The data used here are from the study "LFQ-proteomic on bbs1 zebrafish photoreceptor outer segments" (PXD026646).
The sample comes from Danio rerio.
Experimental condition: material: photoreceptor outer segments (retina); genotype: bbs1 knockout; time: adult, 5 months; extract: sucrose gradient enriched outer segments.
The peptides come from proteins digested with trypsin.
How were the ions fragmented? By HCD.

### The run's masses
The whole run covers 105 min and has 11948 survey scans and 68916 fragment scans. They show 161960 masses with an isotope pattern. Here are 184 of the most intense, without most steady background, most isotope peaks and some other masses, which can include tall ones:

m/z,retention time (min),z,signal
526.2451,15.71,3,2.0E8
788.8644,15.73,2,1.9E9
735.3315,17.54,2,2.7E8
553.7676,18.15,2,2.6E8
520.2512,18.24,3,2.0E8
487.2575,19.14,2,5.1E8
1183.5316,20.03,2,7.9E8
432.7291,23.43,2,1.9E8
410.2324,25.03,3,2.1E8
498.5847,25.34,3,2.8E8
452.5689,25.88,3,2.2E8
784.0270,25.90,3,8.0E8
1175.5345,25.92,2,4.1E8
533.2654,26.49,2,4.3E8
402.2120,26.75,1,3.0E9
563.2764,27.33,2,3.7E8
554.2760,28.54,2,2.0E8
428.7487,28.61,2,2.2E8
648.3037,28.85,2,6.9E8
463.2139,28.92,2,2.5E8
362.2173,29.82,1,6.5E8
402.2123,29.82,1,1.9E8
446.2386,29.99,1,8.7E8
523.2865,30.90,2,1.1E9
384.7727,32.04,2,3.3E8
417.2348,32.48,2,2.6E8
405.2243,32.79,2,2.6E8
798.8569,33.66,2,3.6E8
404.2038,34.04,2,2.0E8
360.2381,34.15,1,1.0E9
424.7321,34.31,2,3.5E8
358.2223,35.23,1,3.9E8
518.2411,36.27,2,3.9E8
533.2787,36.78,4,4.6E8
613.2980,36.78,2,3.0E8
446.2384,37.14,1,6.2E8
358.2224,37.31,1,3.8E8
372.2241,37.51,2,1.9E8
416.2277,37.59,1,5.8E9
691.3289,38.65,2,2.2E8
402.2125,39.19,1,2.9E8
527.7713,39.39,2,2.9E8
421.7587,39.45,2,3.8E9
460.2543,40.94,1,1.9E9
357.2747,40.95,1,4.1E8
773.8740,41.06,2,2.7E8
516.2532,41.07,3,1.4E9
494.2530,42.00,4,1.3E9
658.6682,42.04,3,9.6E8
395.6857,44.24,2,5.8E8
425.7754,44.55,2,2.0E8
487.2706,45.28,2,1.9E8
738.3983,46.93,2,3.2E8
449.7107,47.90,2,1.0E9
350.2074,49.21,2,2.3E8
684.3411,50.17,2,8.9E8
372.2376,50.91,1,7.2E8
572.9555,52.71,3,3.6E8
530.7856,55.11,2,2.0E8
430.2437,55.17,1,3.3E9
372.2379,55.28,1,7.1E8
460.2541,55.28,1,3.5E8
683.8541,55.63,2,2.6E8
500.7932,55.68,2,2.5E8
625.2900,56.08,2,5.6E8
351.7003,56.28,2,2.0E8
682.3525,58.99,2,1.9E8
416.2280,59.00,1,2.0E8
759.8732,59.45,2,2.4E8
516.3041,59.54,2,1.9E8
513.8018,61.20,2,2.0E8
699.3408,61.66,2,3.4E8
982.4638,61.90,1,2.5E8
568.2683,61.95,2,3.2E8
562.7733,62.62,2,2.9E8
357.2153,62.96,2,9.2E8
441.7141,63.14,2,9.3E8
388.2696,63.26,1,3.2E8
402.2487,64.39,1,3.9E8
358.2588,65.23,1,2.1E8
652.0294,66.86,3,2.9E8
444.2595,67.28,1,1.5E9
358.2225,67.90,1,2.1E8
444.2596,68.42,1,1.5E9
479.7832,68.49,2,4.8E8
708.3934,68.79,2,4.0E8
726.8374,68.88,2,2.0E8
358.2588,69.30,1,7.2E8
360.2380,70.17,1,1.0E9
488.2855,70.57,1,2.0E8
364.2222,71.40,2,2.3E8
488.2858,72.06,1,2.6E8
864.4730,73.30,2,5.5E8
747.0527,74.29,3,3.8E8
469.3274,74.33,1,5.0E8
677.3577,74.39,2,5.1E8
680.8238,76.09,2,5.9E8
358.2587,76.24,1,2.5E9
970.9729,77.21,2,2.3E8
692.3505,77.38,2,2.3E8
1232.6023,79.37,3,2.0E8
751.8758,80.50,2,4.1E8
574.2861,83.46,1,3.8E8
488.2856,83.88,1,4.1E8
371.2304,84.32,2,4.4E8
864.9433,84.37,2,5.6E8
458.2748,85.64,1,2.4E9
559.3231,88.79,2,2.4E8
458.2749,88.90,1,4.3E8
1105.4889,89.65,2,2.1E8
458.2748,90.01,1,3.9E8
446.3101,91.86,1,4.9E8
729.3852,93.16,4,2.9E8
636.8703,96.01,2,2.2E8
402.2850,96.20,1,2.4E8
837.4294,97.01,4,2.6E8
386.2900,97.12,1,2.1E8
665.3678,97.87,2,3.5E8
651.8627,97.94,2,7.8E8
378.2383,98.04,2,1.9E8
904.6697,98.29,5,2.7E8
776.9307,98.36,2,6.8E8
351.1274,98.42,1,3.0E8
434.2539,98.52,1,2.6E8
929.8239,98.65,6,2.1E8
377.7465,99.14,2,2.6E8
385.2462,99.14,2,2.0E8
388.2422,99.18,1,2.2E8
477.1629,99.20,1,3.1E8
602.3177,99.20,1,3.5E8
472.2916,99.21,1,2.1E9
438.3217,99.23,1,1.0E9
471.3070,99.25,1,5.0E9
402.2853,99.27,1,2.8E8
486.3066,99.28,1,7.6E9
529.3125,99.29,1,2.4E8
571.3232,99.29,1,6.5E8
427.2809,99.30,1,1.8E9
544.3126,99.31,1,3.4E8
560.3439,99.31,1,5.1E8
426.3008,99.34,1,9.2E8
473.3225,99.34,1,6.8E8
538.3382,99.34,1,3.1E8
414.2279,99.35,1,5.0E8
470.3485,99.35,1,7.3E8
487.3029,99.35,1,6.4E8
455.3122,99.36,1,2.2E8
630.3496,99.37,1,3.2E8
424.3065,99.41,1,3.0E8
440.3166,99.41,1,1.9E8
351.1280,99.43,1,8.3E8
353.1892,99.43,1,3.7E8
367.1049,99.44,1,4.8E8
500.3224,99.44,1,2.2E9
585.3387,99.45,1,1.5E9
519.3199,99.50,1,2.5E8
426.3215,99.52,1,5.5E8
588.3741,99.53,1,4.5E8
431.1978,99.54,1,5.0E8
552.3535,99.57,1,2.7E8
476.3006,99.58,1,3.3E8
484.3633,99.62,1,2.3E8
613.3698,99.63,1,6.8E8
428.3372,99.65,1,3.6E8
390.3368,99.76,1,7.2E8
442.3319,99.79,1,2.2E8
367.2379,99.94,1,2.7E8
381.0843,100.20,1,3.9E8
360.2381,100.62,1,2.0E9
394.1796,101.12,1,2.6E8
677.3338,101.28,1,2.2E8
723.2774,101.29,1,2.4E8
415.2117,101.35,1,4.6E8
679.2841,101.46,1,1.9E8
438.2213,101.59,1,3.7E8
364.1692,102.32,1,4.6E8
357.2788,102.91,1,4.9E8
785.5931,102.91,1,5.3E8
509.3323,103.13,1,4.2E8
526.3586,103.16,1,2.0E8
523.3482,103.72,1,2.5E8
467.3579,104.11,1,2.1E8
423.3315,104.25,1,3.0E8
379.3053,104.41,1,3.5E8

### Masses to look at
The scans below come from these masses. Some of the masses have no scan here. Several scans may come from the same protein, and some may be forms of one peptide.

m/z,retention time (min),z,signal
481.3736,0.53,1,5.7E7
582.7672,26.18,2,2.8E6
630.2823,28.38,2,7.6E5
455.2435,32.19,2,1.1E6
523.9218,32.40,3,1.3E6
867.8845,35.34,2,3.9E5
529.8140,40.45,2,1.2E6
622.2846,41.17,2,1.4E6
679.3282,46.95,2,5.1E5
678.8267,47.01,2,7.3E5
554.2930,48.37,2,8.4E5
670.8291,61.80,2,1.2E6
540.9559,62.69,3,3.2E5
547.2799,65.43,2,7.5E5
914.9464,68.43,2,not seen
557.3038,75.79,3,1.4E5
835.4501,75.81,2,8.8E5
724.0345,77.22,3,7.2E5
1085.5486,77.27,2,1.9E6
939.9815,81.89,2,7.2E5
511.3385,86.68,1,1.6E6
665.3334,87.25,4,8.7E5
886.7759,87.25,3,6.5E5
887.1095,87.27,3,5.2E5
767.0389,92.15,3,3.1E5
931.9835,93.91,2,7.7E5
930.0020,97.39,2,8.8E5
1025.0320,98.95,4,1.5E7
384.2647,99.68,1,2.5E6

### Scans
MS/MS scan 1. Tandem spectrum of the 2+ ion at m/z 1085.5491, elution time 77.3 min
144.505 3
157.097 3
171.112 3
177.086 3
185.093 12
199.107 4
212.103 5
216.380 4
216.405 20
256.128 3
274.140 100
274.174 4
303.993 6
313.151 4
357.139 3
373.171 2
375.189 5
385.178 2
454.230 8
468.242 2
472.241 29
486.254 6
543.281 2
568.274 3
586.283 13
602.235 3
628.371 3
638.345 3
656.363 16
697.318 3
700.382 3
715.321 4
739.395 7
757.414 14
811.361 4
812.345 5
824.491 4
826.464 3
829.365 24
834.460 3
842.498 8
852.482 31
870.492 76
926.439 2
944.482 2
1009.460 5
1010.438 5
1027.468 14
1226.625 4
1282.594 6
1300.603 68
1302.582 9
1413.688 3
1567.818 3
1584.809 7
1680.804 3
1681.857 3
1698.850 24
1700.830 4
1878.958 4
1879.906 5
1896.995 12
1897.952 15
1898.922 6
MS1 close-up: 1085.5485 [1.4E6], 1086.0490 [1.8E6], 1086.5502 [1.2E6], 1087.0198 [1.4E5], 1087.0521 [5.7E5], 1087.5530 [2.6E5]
Sequence: KDEIGLTIPGSN[+0.9840]GSTLNPTPSA (high)
What each peak is: y(2) +SA (177.09), y(3) +P (274.14), y(4) +T (375.19), y(5) +P (472.24), y(6) +N (586.28), y(10) (944.48), y(14) (1300.60), y(15) +I (1413.69), b(3) +KDE (373.17), b(4) +I (486.25), b(5) +G (543.28), b(6) +L (656.36), b(7) +T (757.41), b(8) +I (870.49), b(12) (1226.63), b(16) (1584.81), b(17) +N (1698.85), y(3)-H2O (256.13), y(5)-H2O (454.23), y(6)-H2O (568.27), y(14)-H2O (1282.59), b(4)-H2O (468.24), b(6)-H2O (638.35), b(7)-H2O (739.40), b(8)-H2O (852.48), b(19)-H2O (1878.96), b(19)-NH3 (1879.91), a(6) (628.37), a(8) (842.50), int. PS-CO (157.10), int. IG (171.11), int. PS (185.09), int. PT (199.11), int. NP (212.10), int. NPT (313.15), int. PGSN[+0.9840] (357.14)

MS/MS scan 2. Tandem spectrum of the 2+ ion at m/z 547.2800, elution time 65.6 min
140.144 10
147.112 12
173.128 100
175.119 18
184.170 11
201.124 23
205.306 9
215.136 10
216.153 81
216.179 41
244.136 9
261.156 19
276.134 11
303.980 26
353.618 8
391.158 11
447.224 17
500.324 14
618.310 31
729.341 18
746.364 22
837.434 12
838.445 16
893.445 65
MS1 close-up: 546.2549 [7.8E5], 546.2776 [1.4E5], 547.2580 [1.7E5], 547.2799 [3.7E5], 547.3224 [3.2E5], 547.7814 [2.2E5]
Sequence: SLFQDLENK (high)
What each peak is: y(1) +K (147.11), y(2) +N (261.16), y(5) +DLE (618.31), y(6) +Q (746.36), y(7) +F (893.45), y(7) 2+ (447.22), b(2) +SL (201.12), y(6)-NH3 (729.34), a(2) (173.13), int. FQ (276.13)

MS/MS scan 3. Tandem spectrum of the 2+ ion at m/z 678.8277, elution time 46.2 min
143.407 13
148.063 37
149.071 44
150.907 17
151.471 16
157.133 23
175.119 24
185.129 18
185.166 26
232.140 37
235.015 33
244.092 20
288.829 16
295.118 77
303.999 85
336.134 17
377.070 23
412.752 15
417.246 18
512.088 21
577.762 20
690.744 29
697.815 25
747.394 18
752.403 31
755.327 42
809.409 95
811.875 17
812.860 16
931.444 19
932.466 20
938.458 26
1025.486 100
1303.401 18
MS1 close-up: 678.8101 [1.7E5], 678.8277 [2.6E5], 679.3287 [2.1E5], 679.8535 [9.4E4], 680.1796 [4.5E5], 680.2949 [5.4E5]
Sequence: IAM[+15.9949]SEGSTFLER (very high)
What each peak is: y(1) +R (175.12), y(3) +LE (417.25), y(7) (809.41), y(8) +E (938.46), y(9) +S (1025.49), b(2) +IA (185.13), y(10)-H2O 2+ (577.76), a(2) (157.13)

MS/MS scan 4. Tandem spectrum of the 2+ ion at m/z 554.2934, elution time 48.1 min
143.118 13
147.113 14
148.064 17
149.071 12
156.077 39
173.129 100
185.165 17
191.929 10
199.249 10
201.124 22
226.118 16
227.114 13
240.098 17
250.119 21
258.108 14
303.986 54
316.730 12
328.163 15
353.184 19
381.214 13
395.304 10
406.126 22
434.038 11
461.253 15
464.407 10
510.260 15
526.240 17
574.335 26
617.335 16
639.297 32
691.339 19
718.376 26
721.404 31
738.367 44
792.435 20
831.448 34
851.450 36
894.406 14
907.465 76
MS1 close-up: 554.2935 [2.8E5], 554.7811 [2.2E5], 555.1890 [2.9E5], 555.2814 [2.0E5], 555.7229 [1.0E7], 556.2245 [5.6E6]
Sequence: TVDAFIQTGR (very high)
What each peak is: y(4) (461.25), y(5) +I (574.34), y(6) +F (721.40), y(7) +A (792.44), y(8) +D (907.47), b(2) +TV (201.12), a(2) (173.13)
Probable co-eluting peptide: EQIVEEFSK, charge 2, m/z 554.78; its peaks: y(1) (147.11), b(2) (258.11), y(3) (381.21), y(4) (510.26), y(5) (639.30), y(6) (738.37), y(7) (851.45)

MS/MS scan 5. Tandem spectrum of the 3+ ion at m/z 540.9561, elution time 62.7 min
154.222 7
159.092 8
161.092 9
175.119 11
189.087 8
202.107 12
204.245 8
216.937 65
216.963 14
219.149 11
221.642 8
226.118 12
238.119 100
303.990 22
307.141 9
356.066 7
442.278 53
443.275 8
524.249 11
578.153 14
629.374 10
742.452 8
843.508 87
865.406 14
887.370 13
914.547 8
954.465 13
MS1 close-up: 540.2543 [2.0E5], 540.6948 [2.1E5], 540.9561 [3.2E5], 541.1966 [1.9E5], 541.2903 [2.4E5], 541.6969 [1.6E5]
Sequence: SKARLSVTGSTGENGR isolated at M+1 (very low)
What each peak is: y(1) +R (175.12), y(4) 2+ +ENG (238.12), b(4) (443.28), b(7) +LSV (742.45), b(8) +T (843.51), y(11)-NH3 2+ (524.25), int. ST-CO (161.09), int. ST (189.09)

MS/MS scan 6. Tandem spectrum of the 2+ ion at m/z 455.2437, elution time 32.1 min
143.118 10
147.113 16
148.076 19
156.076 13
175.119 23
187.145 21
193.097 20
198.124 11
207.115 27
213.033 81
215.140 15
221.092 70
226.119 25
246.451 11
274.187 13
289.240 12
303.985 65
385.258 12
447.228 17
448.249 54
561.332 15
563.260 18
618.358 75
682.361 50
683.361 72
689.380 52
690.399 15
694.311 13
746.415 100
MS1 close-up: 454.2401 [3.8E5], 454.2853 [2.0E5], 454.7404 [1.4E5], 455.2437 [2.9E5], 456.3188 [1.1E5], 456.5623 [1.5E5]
Sequence: YGAGLSSVR (very high)
What each peak is: y(1) +R (175.12), y(2) +V (274.19), y(4) +SS (448.25), y(5) +L (561.33), y(6) +G (618.36), y(8) +GA (746.42), b(2) +YG (221.09), a(2) (193.10)

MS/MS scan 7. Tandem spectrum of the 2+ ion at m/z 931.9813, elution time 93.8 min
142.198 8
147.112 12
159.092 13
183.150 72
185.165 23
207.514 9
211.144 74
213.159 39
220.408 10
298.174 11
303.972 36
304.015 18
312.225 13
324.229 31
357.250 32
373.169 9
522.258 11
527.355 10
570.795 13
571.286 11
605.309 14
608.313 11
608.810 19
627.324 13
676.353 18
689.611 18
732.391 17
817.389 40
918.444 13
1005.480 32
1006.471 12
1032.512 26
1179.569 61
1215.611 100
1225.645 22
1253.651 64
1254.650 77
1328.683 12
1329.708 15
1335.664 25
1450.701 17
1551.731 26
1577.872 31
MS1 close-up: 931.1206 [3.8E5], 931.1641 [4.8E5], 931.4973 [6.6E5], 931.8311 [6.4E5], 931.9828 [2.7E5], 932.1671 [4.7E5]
Sequence: LVVTDGVFSMDGDVAPLK (very high)
What each peak is: y(1) +K (147.11), y(3) +PL (357.25), y(5) +VA (527.36), y(10) (1032.51), y(11) +F (1179.57), y(13) +GV (1335.66), y(14) +D (1450.70), y(15) +T (1551.73), b(2) +LV (213.16), b(3) +V (312.23), y(16)-NH3 2+ (817.39), a(2) (185.17), int. VTDG (373.17)

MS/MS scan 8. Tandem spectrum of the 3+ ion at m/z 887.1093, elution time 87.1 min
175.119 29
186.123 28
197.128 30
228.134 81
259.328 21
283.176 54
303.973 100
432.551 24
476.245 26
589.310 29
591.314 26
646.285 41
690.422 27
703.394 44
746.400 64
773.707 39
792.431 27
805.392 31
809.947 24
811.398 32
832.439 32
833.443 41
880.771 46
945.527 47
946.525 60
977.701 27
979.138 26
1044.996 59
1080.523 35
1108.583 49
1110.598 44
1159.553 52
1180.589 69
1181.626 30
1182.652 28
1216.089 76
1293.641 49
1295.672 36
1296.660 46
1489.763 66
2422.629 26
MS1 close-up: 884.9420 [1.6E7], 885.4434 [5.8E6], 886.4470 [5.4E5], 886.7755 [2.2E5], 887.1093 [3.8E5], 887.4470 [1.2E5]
Sequence: VQISAAHTDEDIDRTVDAFIQTGR isolated at M+1 (high)
What each peak is: y(1) +R (175.12), y(7) (792.43), y(13) 2+ (746.40), y(18) 2+ (1045.00), y(19) 2+ +A (1080.52), y(21) 2+ +SA (1159.55), y(22) 2+ +I (1216.09), b(2) +VQ (228.13), y(6)-H2O (703.39), prec-H2O 3+ (880.77)

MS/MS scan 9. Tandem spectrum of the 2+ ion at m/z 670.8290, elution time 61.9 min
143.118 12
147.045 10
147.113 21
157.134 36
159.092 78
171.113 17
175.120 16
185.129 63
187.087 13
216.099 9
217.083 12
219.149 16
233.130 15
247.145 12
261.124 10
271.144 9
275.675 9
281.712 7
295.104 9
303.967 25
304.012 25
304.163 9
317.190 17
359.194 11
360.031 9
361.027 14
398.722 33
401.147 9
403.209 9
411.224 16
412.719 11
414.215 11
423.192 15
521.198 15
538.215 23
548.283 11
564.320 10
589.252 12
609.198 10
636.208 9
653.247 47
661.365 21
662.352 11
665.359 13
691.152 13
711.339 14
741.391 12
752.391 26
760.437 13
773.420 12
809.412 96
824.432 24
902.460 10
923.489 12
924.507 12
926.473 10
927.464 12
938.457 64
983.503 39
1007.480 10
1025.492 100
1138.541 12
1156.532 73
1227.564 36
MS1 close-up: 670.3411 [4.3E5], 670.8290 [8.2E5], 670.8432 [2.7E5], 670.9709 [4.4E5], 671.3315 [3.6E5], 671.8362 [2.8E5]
Compared with scan 3, the neutral mass is about 16.00 Da lighter. Recurring here: scan 3's b(2), y(1), y(7), y(8) and y(9).
Sequence: IAMSEGSTFLER (very high)
What each peak is: y(1) +R (175.12), y(2) +E (304.16), y(4) +FL (564.32), y(5) +T (665.36), y(6) +S (752.39), y(7) +G (809.41), y(8) +E (938.46), y(9) +S (1025.49), y(10) +M (1156.53), y(11) +A (1227.56), b(2) +IA (185.13), b(4) +MS (403.21), y(9)-H2O (1007.48), y(10)-H2O (1138.54), a(2) (157.13), int. SE (217.08)

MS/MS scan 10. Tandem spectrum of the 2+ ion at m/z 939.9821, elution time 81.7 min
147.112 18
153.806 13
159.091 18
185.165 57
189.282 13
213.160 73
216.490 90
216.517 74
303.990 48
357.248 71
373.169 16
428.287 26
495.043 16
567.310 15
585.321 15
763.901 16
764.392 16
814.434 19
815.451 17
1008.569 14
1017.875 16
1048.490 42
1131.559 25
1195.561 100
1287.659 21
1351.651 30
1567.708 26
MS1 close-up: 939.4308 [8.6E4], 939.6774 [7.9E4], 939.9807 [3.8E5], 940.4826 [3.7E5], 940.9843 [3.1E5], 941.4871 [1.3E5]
Relative to scan 7, this peptide measures about 16.00 Da heavier. Recurring here: scan 7's b(2), y(1) and y(3). Shifted by that mass: scan 7's y(10) to 1048.49, y(11) to 1195.56, y(13) to 1351.65, y(15) to 1567.71.
Sequence: LVVTDGVFSM[+15.9949]DGDVAPLK (very high)
What each peak is: y(1) +K (147.11), y(3) +PL (357.25), y(4) +A (428.29), y(8) (814.43), y(10) +SM[+15.9949] (1048.49), y(11) +F (1195.56), y(13) +GV (1351.65), y(15) +TD (1567.71), b(2) +LV (213.16), b(6) (585.32), y(11)-CH4SO (1131.56), y(13)-CH4SO (1287.66), b(6)-H2O (567.31), a(2) (185.17), int. VTDG (373.17)

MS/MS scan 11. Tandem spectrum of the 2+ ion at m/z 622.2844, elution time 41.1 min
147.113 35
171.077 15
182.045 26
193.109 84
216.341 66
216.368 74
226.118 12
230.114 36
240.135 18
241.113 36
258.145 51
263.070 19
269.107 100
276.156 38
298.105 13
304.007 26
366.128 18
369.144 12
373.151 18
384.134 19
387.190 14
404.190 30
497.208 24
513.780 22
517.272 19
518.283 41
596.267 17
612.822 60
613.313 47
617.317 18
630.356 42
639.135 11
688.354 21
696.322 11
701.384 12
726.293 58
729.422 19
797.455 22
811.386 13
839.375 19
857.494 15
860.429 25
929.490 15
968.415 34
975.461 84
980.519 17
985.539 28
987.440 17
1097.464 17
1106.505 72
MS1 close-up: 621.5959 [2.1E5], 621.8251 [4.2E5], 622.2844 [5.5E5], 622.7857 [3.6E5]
Sequence: HMDLNDLEEK (very high)
What each peak is: y(1) +K (147.11), y(2) +E (276.16), y(4) +LE (518.28), y(7) +LND (860.43), y(8) +D (975.46), y(9) +M (1106.51), b(2) +HM (269.11), b(3) +D (384.13), b(6) +LND (726.29), b(7) +L (839.38), b(8) +E (968.42), b(9) +E (1097.46), y(2)-H2O (258.15), y(3)-H2O (387.19), b(3)-H2O (366.13), a(2) (241.11)

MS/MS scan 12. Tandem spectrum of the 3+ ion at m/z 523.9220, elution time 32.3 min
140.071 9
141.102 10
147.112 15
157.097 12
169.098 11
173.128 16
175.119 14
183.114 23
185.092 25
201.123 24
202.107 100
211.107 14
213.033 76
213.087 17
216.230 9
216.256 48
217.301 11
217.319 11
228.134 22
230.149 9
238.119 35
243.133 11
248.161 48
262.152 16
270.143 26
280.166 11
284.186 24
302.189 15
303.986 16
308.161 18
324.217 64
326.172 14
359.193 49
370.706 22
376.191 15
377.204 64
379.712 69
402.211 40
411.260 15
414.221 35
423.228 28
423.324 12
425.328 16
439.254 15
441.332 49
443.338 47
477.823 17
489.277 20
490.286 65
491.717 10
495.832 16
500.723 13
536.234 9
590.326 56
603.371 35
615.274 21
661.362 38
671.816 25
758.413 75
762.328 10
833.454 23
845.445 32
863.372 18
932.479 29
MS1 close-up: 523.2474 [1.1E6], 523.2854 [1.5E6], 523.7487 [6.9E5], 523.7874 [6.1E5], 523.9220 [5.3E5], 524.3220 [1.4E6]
Sequence: VQISAAHTDEDIDR (high)
What each peak is: y(1) +R (175.12), y(6) (762.33), y(7) +T (863.37), y(8) 2+ +H (500.72), y(9) 2+ +A (536.23), y(11) 2+ +SA (615.27), y(12) 2+ +I (671.82), b(2) +VQ (228.13), y(8)-H2O 2+ (491.72), b(2)-NH3 (211.11)
Probable co-eluting peptide: LSSPATLNSR, charge 2, m/z 523.29; its peaks: b(2) (201.12), y(2) (262.15), y(4) (489.28), y(5) (590.33), y(6) (661.36), y(7) (758.41), y(8) (845.45), y(9) (932.48)

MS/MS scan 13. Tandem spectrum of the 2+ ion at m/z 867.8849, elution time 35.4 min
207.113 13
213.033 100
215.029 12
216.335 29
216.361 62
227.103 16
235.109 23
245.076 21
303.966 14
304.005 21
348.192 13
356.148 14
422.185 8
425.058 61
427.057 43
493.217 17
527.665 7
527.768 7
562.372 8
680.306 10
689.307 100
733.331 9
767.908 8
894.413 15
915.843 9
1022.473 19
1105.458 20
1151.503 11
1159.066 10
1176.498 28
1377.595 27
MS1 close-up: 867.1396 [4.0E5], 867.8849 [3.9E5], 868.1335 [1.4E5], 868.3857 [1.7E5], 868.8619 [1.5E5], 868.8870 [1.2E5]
Sequence: EDIPEEQSNSIAC[+57.0215]SR (very high)
What each peak is: y(3) +C[+57.0215]SR (422.19), y(4) +A (493.22), y(8) (894.41), y(9) +Q (1022.47), y(10) +E (1151.50), y(12) +PE (1377.60), y(12) 2+ (689.31), b(2) +ED (245.08), y(12)-H2O 2+ (680.31)

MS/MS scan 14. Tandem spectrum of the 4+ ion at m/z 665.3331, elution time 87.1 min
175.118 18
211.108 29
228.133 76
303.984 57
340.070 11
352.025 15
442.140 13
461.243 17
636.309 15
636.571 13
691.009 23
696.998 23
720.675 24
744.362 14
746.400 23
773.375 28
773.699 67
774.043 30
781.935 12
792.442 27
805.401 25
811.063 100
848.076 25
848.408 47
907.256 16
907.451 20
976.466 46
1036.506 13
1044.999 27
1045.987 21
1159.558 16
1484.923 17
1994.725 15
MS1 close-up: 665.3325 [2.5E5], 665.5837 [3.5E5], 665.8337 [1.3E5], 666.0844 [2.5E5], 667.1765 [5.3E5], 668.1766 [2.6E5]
Compared with scan 12, this peptide measures about 1088.56 Da heavier. Recurring here: scan 12's b(2) and y(1). Shifted by that mass, divided by the ion's charge: scan 12's y(8) 2+ to 1045.00 (y(18) 2+ here), y(11) 2+ to 1159.56 (y(21) 2+ here).
Sequence: VQISAAHTDEDIDRTVDAFIQTGR (high)
What each peak is: y(1) +R (175.12), y(4) +QTG (461.24), y(7) +AFI (792.44), y(8) +D (907.45), y(13) 2+ (746.40), y(17) 2+ (976.47), y(18) 2+ +H (1045.00), y(18) 3+ (697.00), y(19) 3+ +A (720.68), y(20) 3+ +A (744.36), y(21) 2+ +S (1159.56), y(21) 3+ (773.38), y(22) 3+ +I (811.06), b(2) +VQ (228.13), y(18)-NH3 2+ (1036.51), b(2)-NH3 (211.11)

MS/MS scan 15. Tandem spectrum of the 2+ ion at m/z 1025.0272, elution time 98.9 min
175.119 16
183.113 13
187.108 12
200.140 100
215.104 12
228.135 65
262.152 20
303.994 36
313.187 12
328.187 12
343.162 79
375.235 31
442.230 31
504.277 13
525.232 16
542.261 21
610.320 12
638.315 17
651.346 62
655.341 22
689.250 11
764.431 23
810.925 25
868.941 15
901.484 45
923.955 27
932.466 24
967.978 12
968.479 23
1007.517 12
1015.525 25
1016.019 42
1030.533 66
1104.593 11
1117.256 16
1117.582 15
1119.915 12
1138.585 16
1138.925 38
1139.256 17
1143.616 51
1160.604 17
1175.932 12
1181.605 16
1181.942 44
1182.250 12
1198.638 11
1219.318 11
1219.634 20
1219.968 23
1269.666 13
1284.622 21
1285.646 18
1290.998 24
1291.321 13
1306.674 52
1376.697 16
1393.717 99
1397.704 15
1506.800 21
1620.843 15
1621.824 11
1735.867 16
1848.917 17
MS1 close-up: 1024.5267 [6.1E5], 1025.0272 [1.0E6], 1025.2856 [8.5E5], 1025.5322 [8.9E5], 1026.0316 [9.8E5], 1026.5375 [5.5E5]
Sequence: LAQDNLSYIEHIFEISR isolated at M+1 (very high)
What each peak is: y(1) +R (175.12), y(2) +S (262.15), y(3) +I (375.24), y(4) +E (504.28), y(5) +F (651.35), y(6) +I (764.43), y(7) +H (901.48), y(8) +E (1030.53), y(9) +I (1143.62), y(10) +Y (1306.67), y(11) +S (1393.72), y(12) +L (1506.80), y(13) +N (1620.84), y(13) 2+ (810.93), y(14) +D (1735.87), y(15) 2+ +Q (932.47), y(16) 2+ +A (967.98), b(3) +LAQ (313.19), b(5) +DN (542.26), b(6) +L (655.34), b(11) (1284.62), b(12) +I (1397.70), y(11)-NH3 (1376.70), y(15)-NH3 2+ (923.96), b(5)-NH3 (525.23), b(6)-NH3 (638.32), prec-H2O 2+ (1015.53), prec-NH3 2+ (1016.02), int. NL-CO (200.14), int. NL (228.14), int. DNL (343.16), y(16) 2+ M+1 (968.48)

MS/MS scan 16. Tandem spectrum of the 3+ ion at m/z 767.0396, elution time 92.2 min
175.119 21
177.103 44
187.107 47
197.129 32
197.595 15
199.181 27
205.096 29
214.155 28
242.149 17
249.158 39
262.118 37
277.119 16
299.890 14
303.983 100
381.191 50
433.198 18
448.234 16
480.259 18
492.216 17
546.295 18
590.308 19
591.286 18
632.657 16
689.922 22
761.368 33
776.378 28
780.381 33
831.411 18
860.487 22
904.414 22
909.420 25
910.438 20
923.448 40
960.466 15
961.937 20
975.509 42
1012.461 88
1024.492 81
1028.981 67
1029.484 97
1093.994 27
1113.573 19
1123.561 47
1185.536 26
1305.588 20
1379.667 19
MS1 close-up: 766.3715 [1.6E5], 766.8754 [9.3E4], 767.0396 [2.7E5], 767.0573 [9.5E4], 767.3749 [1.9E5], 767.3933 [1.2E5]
Sequence: unknown
A peptide near this m/z would explain some peaks: GFGFVTFADAASVDK, charge 2, m/z 766.38; its peaks: b(2) (205.10), b(3) (262.12), y(8) (776.38), y(9) (923.45), y(10) (1024.49), y(11) (1123.56)

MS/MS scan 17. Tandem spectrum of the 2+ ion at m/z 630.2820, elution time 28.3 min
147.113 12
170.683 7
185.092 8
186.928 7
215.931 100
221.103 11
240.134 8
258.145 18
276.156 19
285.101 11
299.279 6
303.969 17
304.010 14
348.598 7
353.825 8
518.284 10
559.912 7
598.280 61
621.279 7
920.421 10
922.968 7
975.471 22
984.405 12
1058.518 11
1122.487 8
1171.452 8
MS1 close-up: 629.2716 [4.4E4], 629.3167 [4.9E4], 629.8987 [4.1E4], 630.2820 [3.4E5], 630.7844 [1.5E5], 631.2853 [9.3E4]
Compared with scan 11, the neutral mass is about 16.00 Da heavier. The peaks in common include that scan's y(1), y(2), y(4) and y(8). Shifted by that mass: that scan's b(2) to 285.10, b(8) to 984.41, y(9) to 1122.49.
Sequence: HM[+15.9949]DLNDLEEK (very high)
What each peak is: y(1) +K (147.11), y(2) +E (276.16), y(4) +LE (518.28), y(8) (975.47), y(9) +M[+15.9949] (1122.49), b(2) +HM[+15.9949] (285.10), b(8) (984.41), y(2)-H2O (258.15), b(2)-CH4SO (221.10), prec-CH4SO 2+ (598.28), prec-H2O 2+ (621.28)

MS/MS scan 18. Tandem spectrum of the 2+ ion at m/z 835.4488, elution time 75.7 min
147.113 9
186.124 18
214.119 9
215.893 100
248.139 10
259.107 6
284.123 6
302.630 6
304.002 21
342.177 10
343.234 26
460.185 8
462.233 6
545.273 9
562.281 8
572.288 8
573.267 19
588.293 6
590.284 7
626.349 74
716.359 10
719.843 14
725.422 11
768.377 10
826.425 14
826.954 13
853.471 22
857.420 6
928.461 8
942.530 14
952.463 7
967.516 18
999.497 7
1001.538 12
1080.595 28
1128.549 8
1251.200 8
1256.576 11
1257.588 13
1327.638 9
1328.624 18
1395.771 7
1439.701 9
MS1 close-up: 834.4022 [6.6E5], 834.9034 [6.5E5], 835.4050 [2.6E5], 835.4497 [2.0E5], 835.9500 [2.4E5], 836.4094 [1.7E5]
Sequence: QFSNILNGAVPGEPVK (high)
What each peak is: y(1) +K (147.11), y(3) +PV (343.23), y(6) +PGE (626.35), y(7) +V (725.42), y(9) +GA (853.47), y(10) +N (967.52), y(11) +L (1080.60), b(5) (590.28), b(13) (1327.64), b(2)-NH3 (259.11), b(4)-NH3 (460.19), b(5)-H2O (572.29), b(5)-NH3 (573.27), b(8)-NH3 (857.42), b(9)-NH3 (928.46), a(2) (248.14), prec-H2O 2+ (826.43), int. PGE (284.12), int. NGAV (342.18), int. FSNI (462.23)

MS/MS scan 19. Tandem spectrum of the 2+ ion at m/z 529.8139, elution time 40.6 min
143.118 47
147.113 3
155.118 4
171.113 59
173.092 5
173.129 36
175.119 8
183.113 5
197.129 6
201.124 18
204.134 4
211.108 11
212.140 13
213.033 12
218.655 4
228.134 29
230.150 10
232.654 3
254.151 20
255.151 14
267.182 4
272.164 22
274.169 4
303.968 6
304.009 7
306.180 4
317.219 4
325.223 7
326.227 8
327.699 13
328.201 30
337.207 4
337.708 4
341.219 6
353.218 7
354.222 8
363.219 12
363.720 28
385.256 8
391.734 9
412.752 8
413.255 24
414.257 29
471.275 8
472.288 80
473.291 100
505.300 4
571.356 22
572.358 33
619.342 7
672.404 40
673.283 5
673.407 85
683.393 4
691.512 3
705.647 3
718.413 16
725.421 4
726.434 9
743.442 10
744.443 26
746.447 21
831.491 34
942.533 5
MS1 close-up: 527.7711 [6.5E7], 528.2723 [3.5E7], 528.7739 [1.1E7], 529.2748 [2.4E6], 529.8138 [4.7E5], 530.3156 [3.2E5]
Sequence: VQIVNSTLGK (high)
What each peak is: y(1) +K (147.11), y(2) +G (204.13), y(3) +L (317.22), y(5) +ST (505.30), y(6) +N (619.34), y(7) +V (718.41), y(8) +I (831.49), b(2) +VQ (228.13), b(3) +I (341.22), y(9)-NH3 (942.53), y(9)-H2O 2+ (471.28), b(2)-NH3 (211.11)

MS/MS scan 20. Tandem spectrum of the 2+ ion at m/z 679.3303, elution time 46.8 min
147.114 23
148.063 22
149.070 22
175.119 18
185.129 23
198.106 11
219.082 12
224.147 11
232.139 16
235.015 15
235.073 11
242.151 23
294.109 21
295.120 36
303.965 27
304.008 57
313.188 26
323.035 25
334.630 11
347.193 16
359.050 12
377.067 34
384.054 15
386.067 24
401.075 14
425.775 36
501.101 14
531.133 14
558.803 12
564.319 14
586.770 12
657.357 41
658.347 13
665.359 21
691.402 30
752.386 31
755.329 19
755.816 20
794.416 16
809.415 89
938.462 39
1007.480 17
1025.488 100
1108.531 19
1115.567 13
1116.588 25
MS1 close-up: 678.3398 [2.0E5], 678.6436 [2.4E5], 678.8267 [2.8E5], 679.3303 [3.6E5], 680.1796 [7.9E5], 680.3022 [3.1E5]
Sequence: IAM[+15.9949]SEGSTFLER isolated at M+1 (very high)
What each peak is: y(1) +R (175.12), y(4) +FLE (564.32), y(5) +T (665.36), y(6) +S (752.39), y(7) +G (809.42), y(8) +E (938.46), y(9) +S (1025.49), y(10) 2+ +M[+15.9949] (586.77), b(2) +IA (185.13), y(9)-H2O (1007.48), y(10)-CH4SO (1108.53)

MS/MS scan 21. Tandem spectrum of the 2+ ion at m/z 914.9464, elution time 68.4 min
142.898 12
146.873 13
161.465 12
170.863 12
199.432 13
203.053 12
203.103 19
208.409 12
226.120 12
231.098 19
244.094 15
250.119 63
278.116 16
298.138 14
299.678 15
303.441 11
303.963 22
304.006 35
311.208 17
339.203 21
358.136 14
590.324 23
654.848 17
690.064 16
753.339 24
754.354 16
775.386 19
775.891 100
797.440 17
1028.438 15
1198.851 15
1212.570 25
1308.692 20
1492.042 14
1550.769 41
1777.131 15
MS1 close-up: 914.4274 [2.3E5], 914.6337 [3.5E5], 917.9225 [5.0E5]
Sequence: not identified

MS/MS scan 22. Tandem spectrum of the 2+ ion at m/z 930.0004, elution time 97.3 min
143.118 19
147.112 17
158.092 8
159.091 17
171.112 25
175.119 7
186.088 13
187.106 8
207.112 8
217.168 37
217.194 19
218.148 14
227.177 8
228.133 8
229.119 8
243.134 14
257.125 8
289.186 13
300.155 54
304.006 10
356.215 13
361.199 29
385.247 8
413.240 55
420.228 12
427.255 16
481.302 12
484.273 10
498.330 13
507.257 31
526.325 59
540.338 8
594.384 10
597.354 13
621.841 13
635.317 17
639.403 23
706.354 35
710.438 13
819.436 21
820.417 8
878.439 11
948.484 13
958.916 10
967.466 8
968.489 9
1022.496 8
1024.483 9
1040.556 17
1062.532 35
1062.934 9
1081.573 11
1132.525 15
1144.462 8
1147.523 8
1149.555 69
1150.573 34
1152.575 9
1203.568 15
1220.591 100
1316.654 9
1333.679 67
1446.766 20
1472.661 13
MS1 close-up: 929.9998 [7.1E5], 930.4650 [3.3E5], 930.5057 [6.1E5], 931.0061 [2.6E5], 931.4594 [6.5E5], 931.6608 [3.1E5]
Sequence: AVELLLASNEIAQSMAAK (very high)
What each peak is: y(1) +K (147.11), y(2) +A (218.15), y(3) +A (289.19), y(4) +M (420.23), y(5) +S (507.26), y(6) +Q (635.32), y(7) +A (706.35), y(8) +I (819.44), y(9) +E (948.48), y(10) +N (1062.53), y(11) +S (1149.56), y(12) +A (1220.59), y(13) +L (1333.68), y(14) +L (1446.77), b(2) +AV (171.11), b(3) +E (300.16), b(4) +L (413.24), b(5) +L (526.33), b(6) +L (639.40), b(7) +A (710.44), b(10) +SNE (1040.56), y(11)-NH3 (1132.53), y(12)-NH3 (1203.57), y(13)-NH3 (1316.65), a(2) (143.12), a(4) (385.25), a(5) (498.33), int. VE (229.12), int. EL (243.13), int. ELL (356.22)

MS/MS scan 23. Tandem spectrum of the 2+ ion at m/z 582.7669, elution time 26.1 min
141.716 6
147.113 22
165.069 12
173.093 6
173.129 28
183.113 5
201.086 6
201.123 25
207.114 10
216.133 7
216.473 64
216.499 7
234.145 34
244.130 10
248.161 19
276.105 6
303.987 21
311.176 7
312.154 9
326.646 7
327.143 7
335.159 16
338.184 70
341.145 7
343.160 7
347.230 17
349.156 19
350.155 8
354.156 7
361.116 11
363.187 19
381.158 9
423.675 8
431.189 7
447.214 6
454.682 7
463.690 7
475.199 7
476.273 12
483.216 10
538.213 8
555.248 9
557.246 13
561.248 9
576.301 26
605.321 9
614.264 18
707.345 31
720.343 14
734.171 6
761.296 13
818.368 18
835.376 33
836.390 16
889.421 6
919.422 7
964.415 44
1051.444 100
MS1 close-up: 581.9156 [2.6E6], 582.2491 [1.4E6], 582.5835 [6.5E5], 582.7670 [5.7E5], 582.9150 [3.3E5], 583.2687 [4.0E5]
Sequence: ISEDDEIDTK (very high)
What each peak is: y(1) +K (147.11), y(2) +T (248.16), y(3) +D (363.19), y(4) +I (476.27), y(5) +E (605.32), y(6) +D (720.34), y(7) +D (835.38), y(8) +E (964.42), y(9) +S (1051.44), b(2) +IS (201.12), b(2)-H2O (183.11), b(3)-H2O (312.15), a(2) (173.13)
Probable co-eluting peptide: FSHGQGM[+15.9949]M[+15.9949]QMNDLSK, charge 3, m/z 581.58; its peaks: y(2) (234.15), y(3) (347.23), b(5) (557.25), y(5) (576.30), y(6) (707.35)

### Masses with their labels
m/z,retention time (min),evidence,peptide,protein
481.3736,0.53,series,"probably an ethoxylated polymer, one of a series with steps of C2H4O",-
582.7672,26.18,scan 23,ISEDDEIDTK,pea15
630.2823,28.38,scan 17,HM[+15.9949]DLNDLEEK,gcat
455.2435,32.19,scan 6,YGAGLSSVR,gcat
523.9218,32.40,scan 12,VQISAAHTDEDIDR,gcat
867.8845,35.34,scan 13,EDIPEEQSNSIAC[+57.0215]SR,pea15
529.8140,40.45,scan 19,VQIVNSTLGK,gcat
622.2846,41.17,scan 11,HMDLNDLEEK,gcat
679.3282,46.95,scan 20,IAM[+15.9949]SEGSTFLER isolated at M+1,slc6a9
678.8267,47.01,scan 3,IAM[+15.9949]SEGSTFLER,slc6a9
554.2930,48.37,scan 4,TVDAFIQTGR,gcat
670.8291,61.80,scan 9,IAMSEGSTFLER,slc6a9
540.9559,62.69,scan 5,SKARLSVTGSTGENGR isolated at M+1 (only a guess),"gria2b, if the peptide is right"
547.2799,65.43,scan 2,SLFQDLENK,gria2b
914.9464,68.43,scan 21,not assigned,-
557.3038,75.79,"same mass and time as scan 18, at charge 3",QFSNILNGAVPGEPVK,slc6a9
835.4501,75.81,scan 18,QFSNILNGAVPGEPVK,slc6a9
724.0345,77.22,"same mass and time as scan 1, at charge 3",KDEIGLTIPGSN[+0.9840]GSTLNPTPSA,slc6a9
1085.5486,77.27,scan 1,KDEIGLTIPGSN[+0.9840]GSTLNPTPSA,slc6a9
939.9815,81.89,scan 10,LVVTDGVFSM[+15.9949]DGDVAPLK,gcat
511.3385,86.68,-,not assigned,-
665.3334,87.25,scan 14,VQISAAHTDEDIDRTVDAFIQTGR,gcat
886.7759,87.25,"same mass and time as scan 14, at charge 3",VQISAAHTDEDIDRTVDAFIQTGR,gcat
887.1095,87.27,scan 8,VQISAAHTDEDIDRTVDAFIQTGR isolated at M+1,gcat
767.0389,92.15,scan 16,not assigned,-
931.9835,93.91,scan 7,LVVTDGVFSMDGDVAPLK,gcat
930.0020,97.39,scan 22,AVELLLASNEIAQSMAAK,gcat
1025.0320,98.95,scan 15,LAQDNLSYIEHIFEISR isolated at M+1,pea15
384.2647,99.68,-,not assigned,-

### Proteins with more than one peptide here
- Scans 1, 3, 9, 18 and 20: 3 peptides of Transporter (slc6a9, Q4FIV7). These scans cover residues 5-20, 559-570 and 628-649 of its 649 residues.
- Scans 4, 6, 7, 8, 10, 11, 12, 14, 17, 19 and 22: 8 peptides of 2-amino-3-ketobutyrate coenzyme A ligase, mitochondrial (gcat, Q6NWC4). These scans cover residues 134-142, 217-226, 237-254, 295-304, 348-365 and 429-452 of its 458 residues.
- Scans 13, 15 and 23: 3 peptides of Astrocytic phosphoprotein PEA-15 (pea15, E7FEH9). These scans cover residues 29-43, 55-71 and 89-98 of its 130 residues.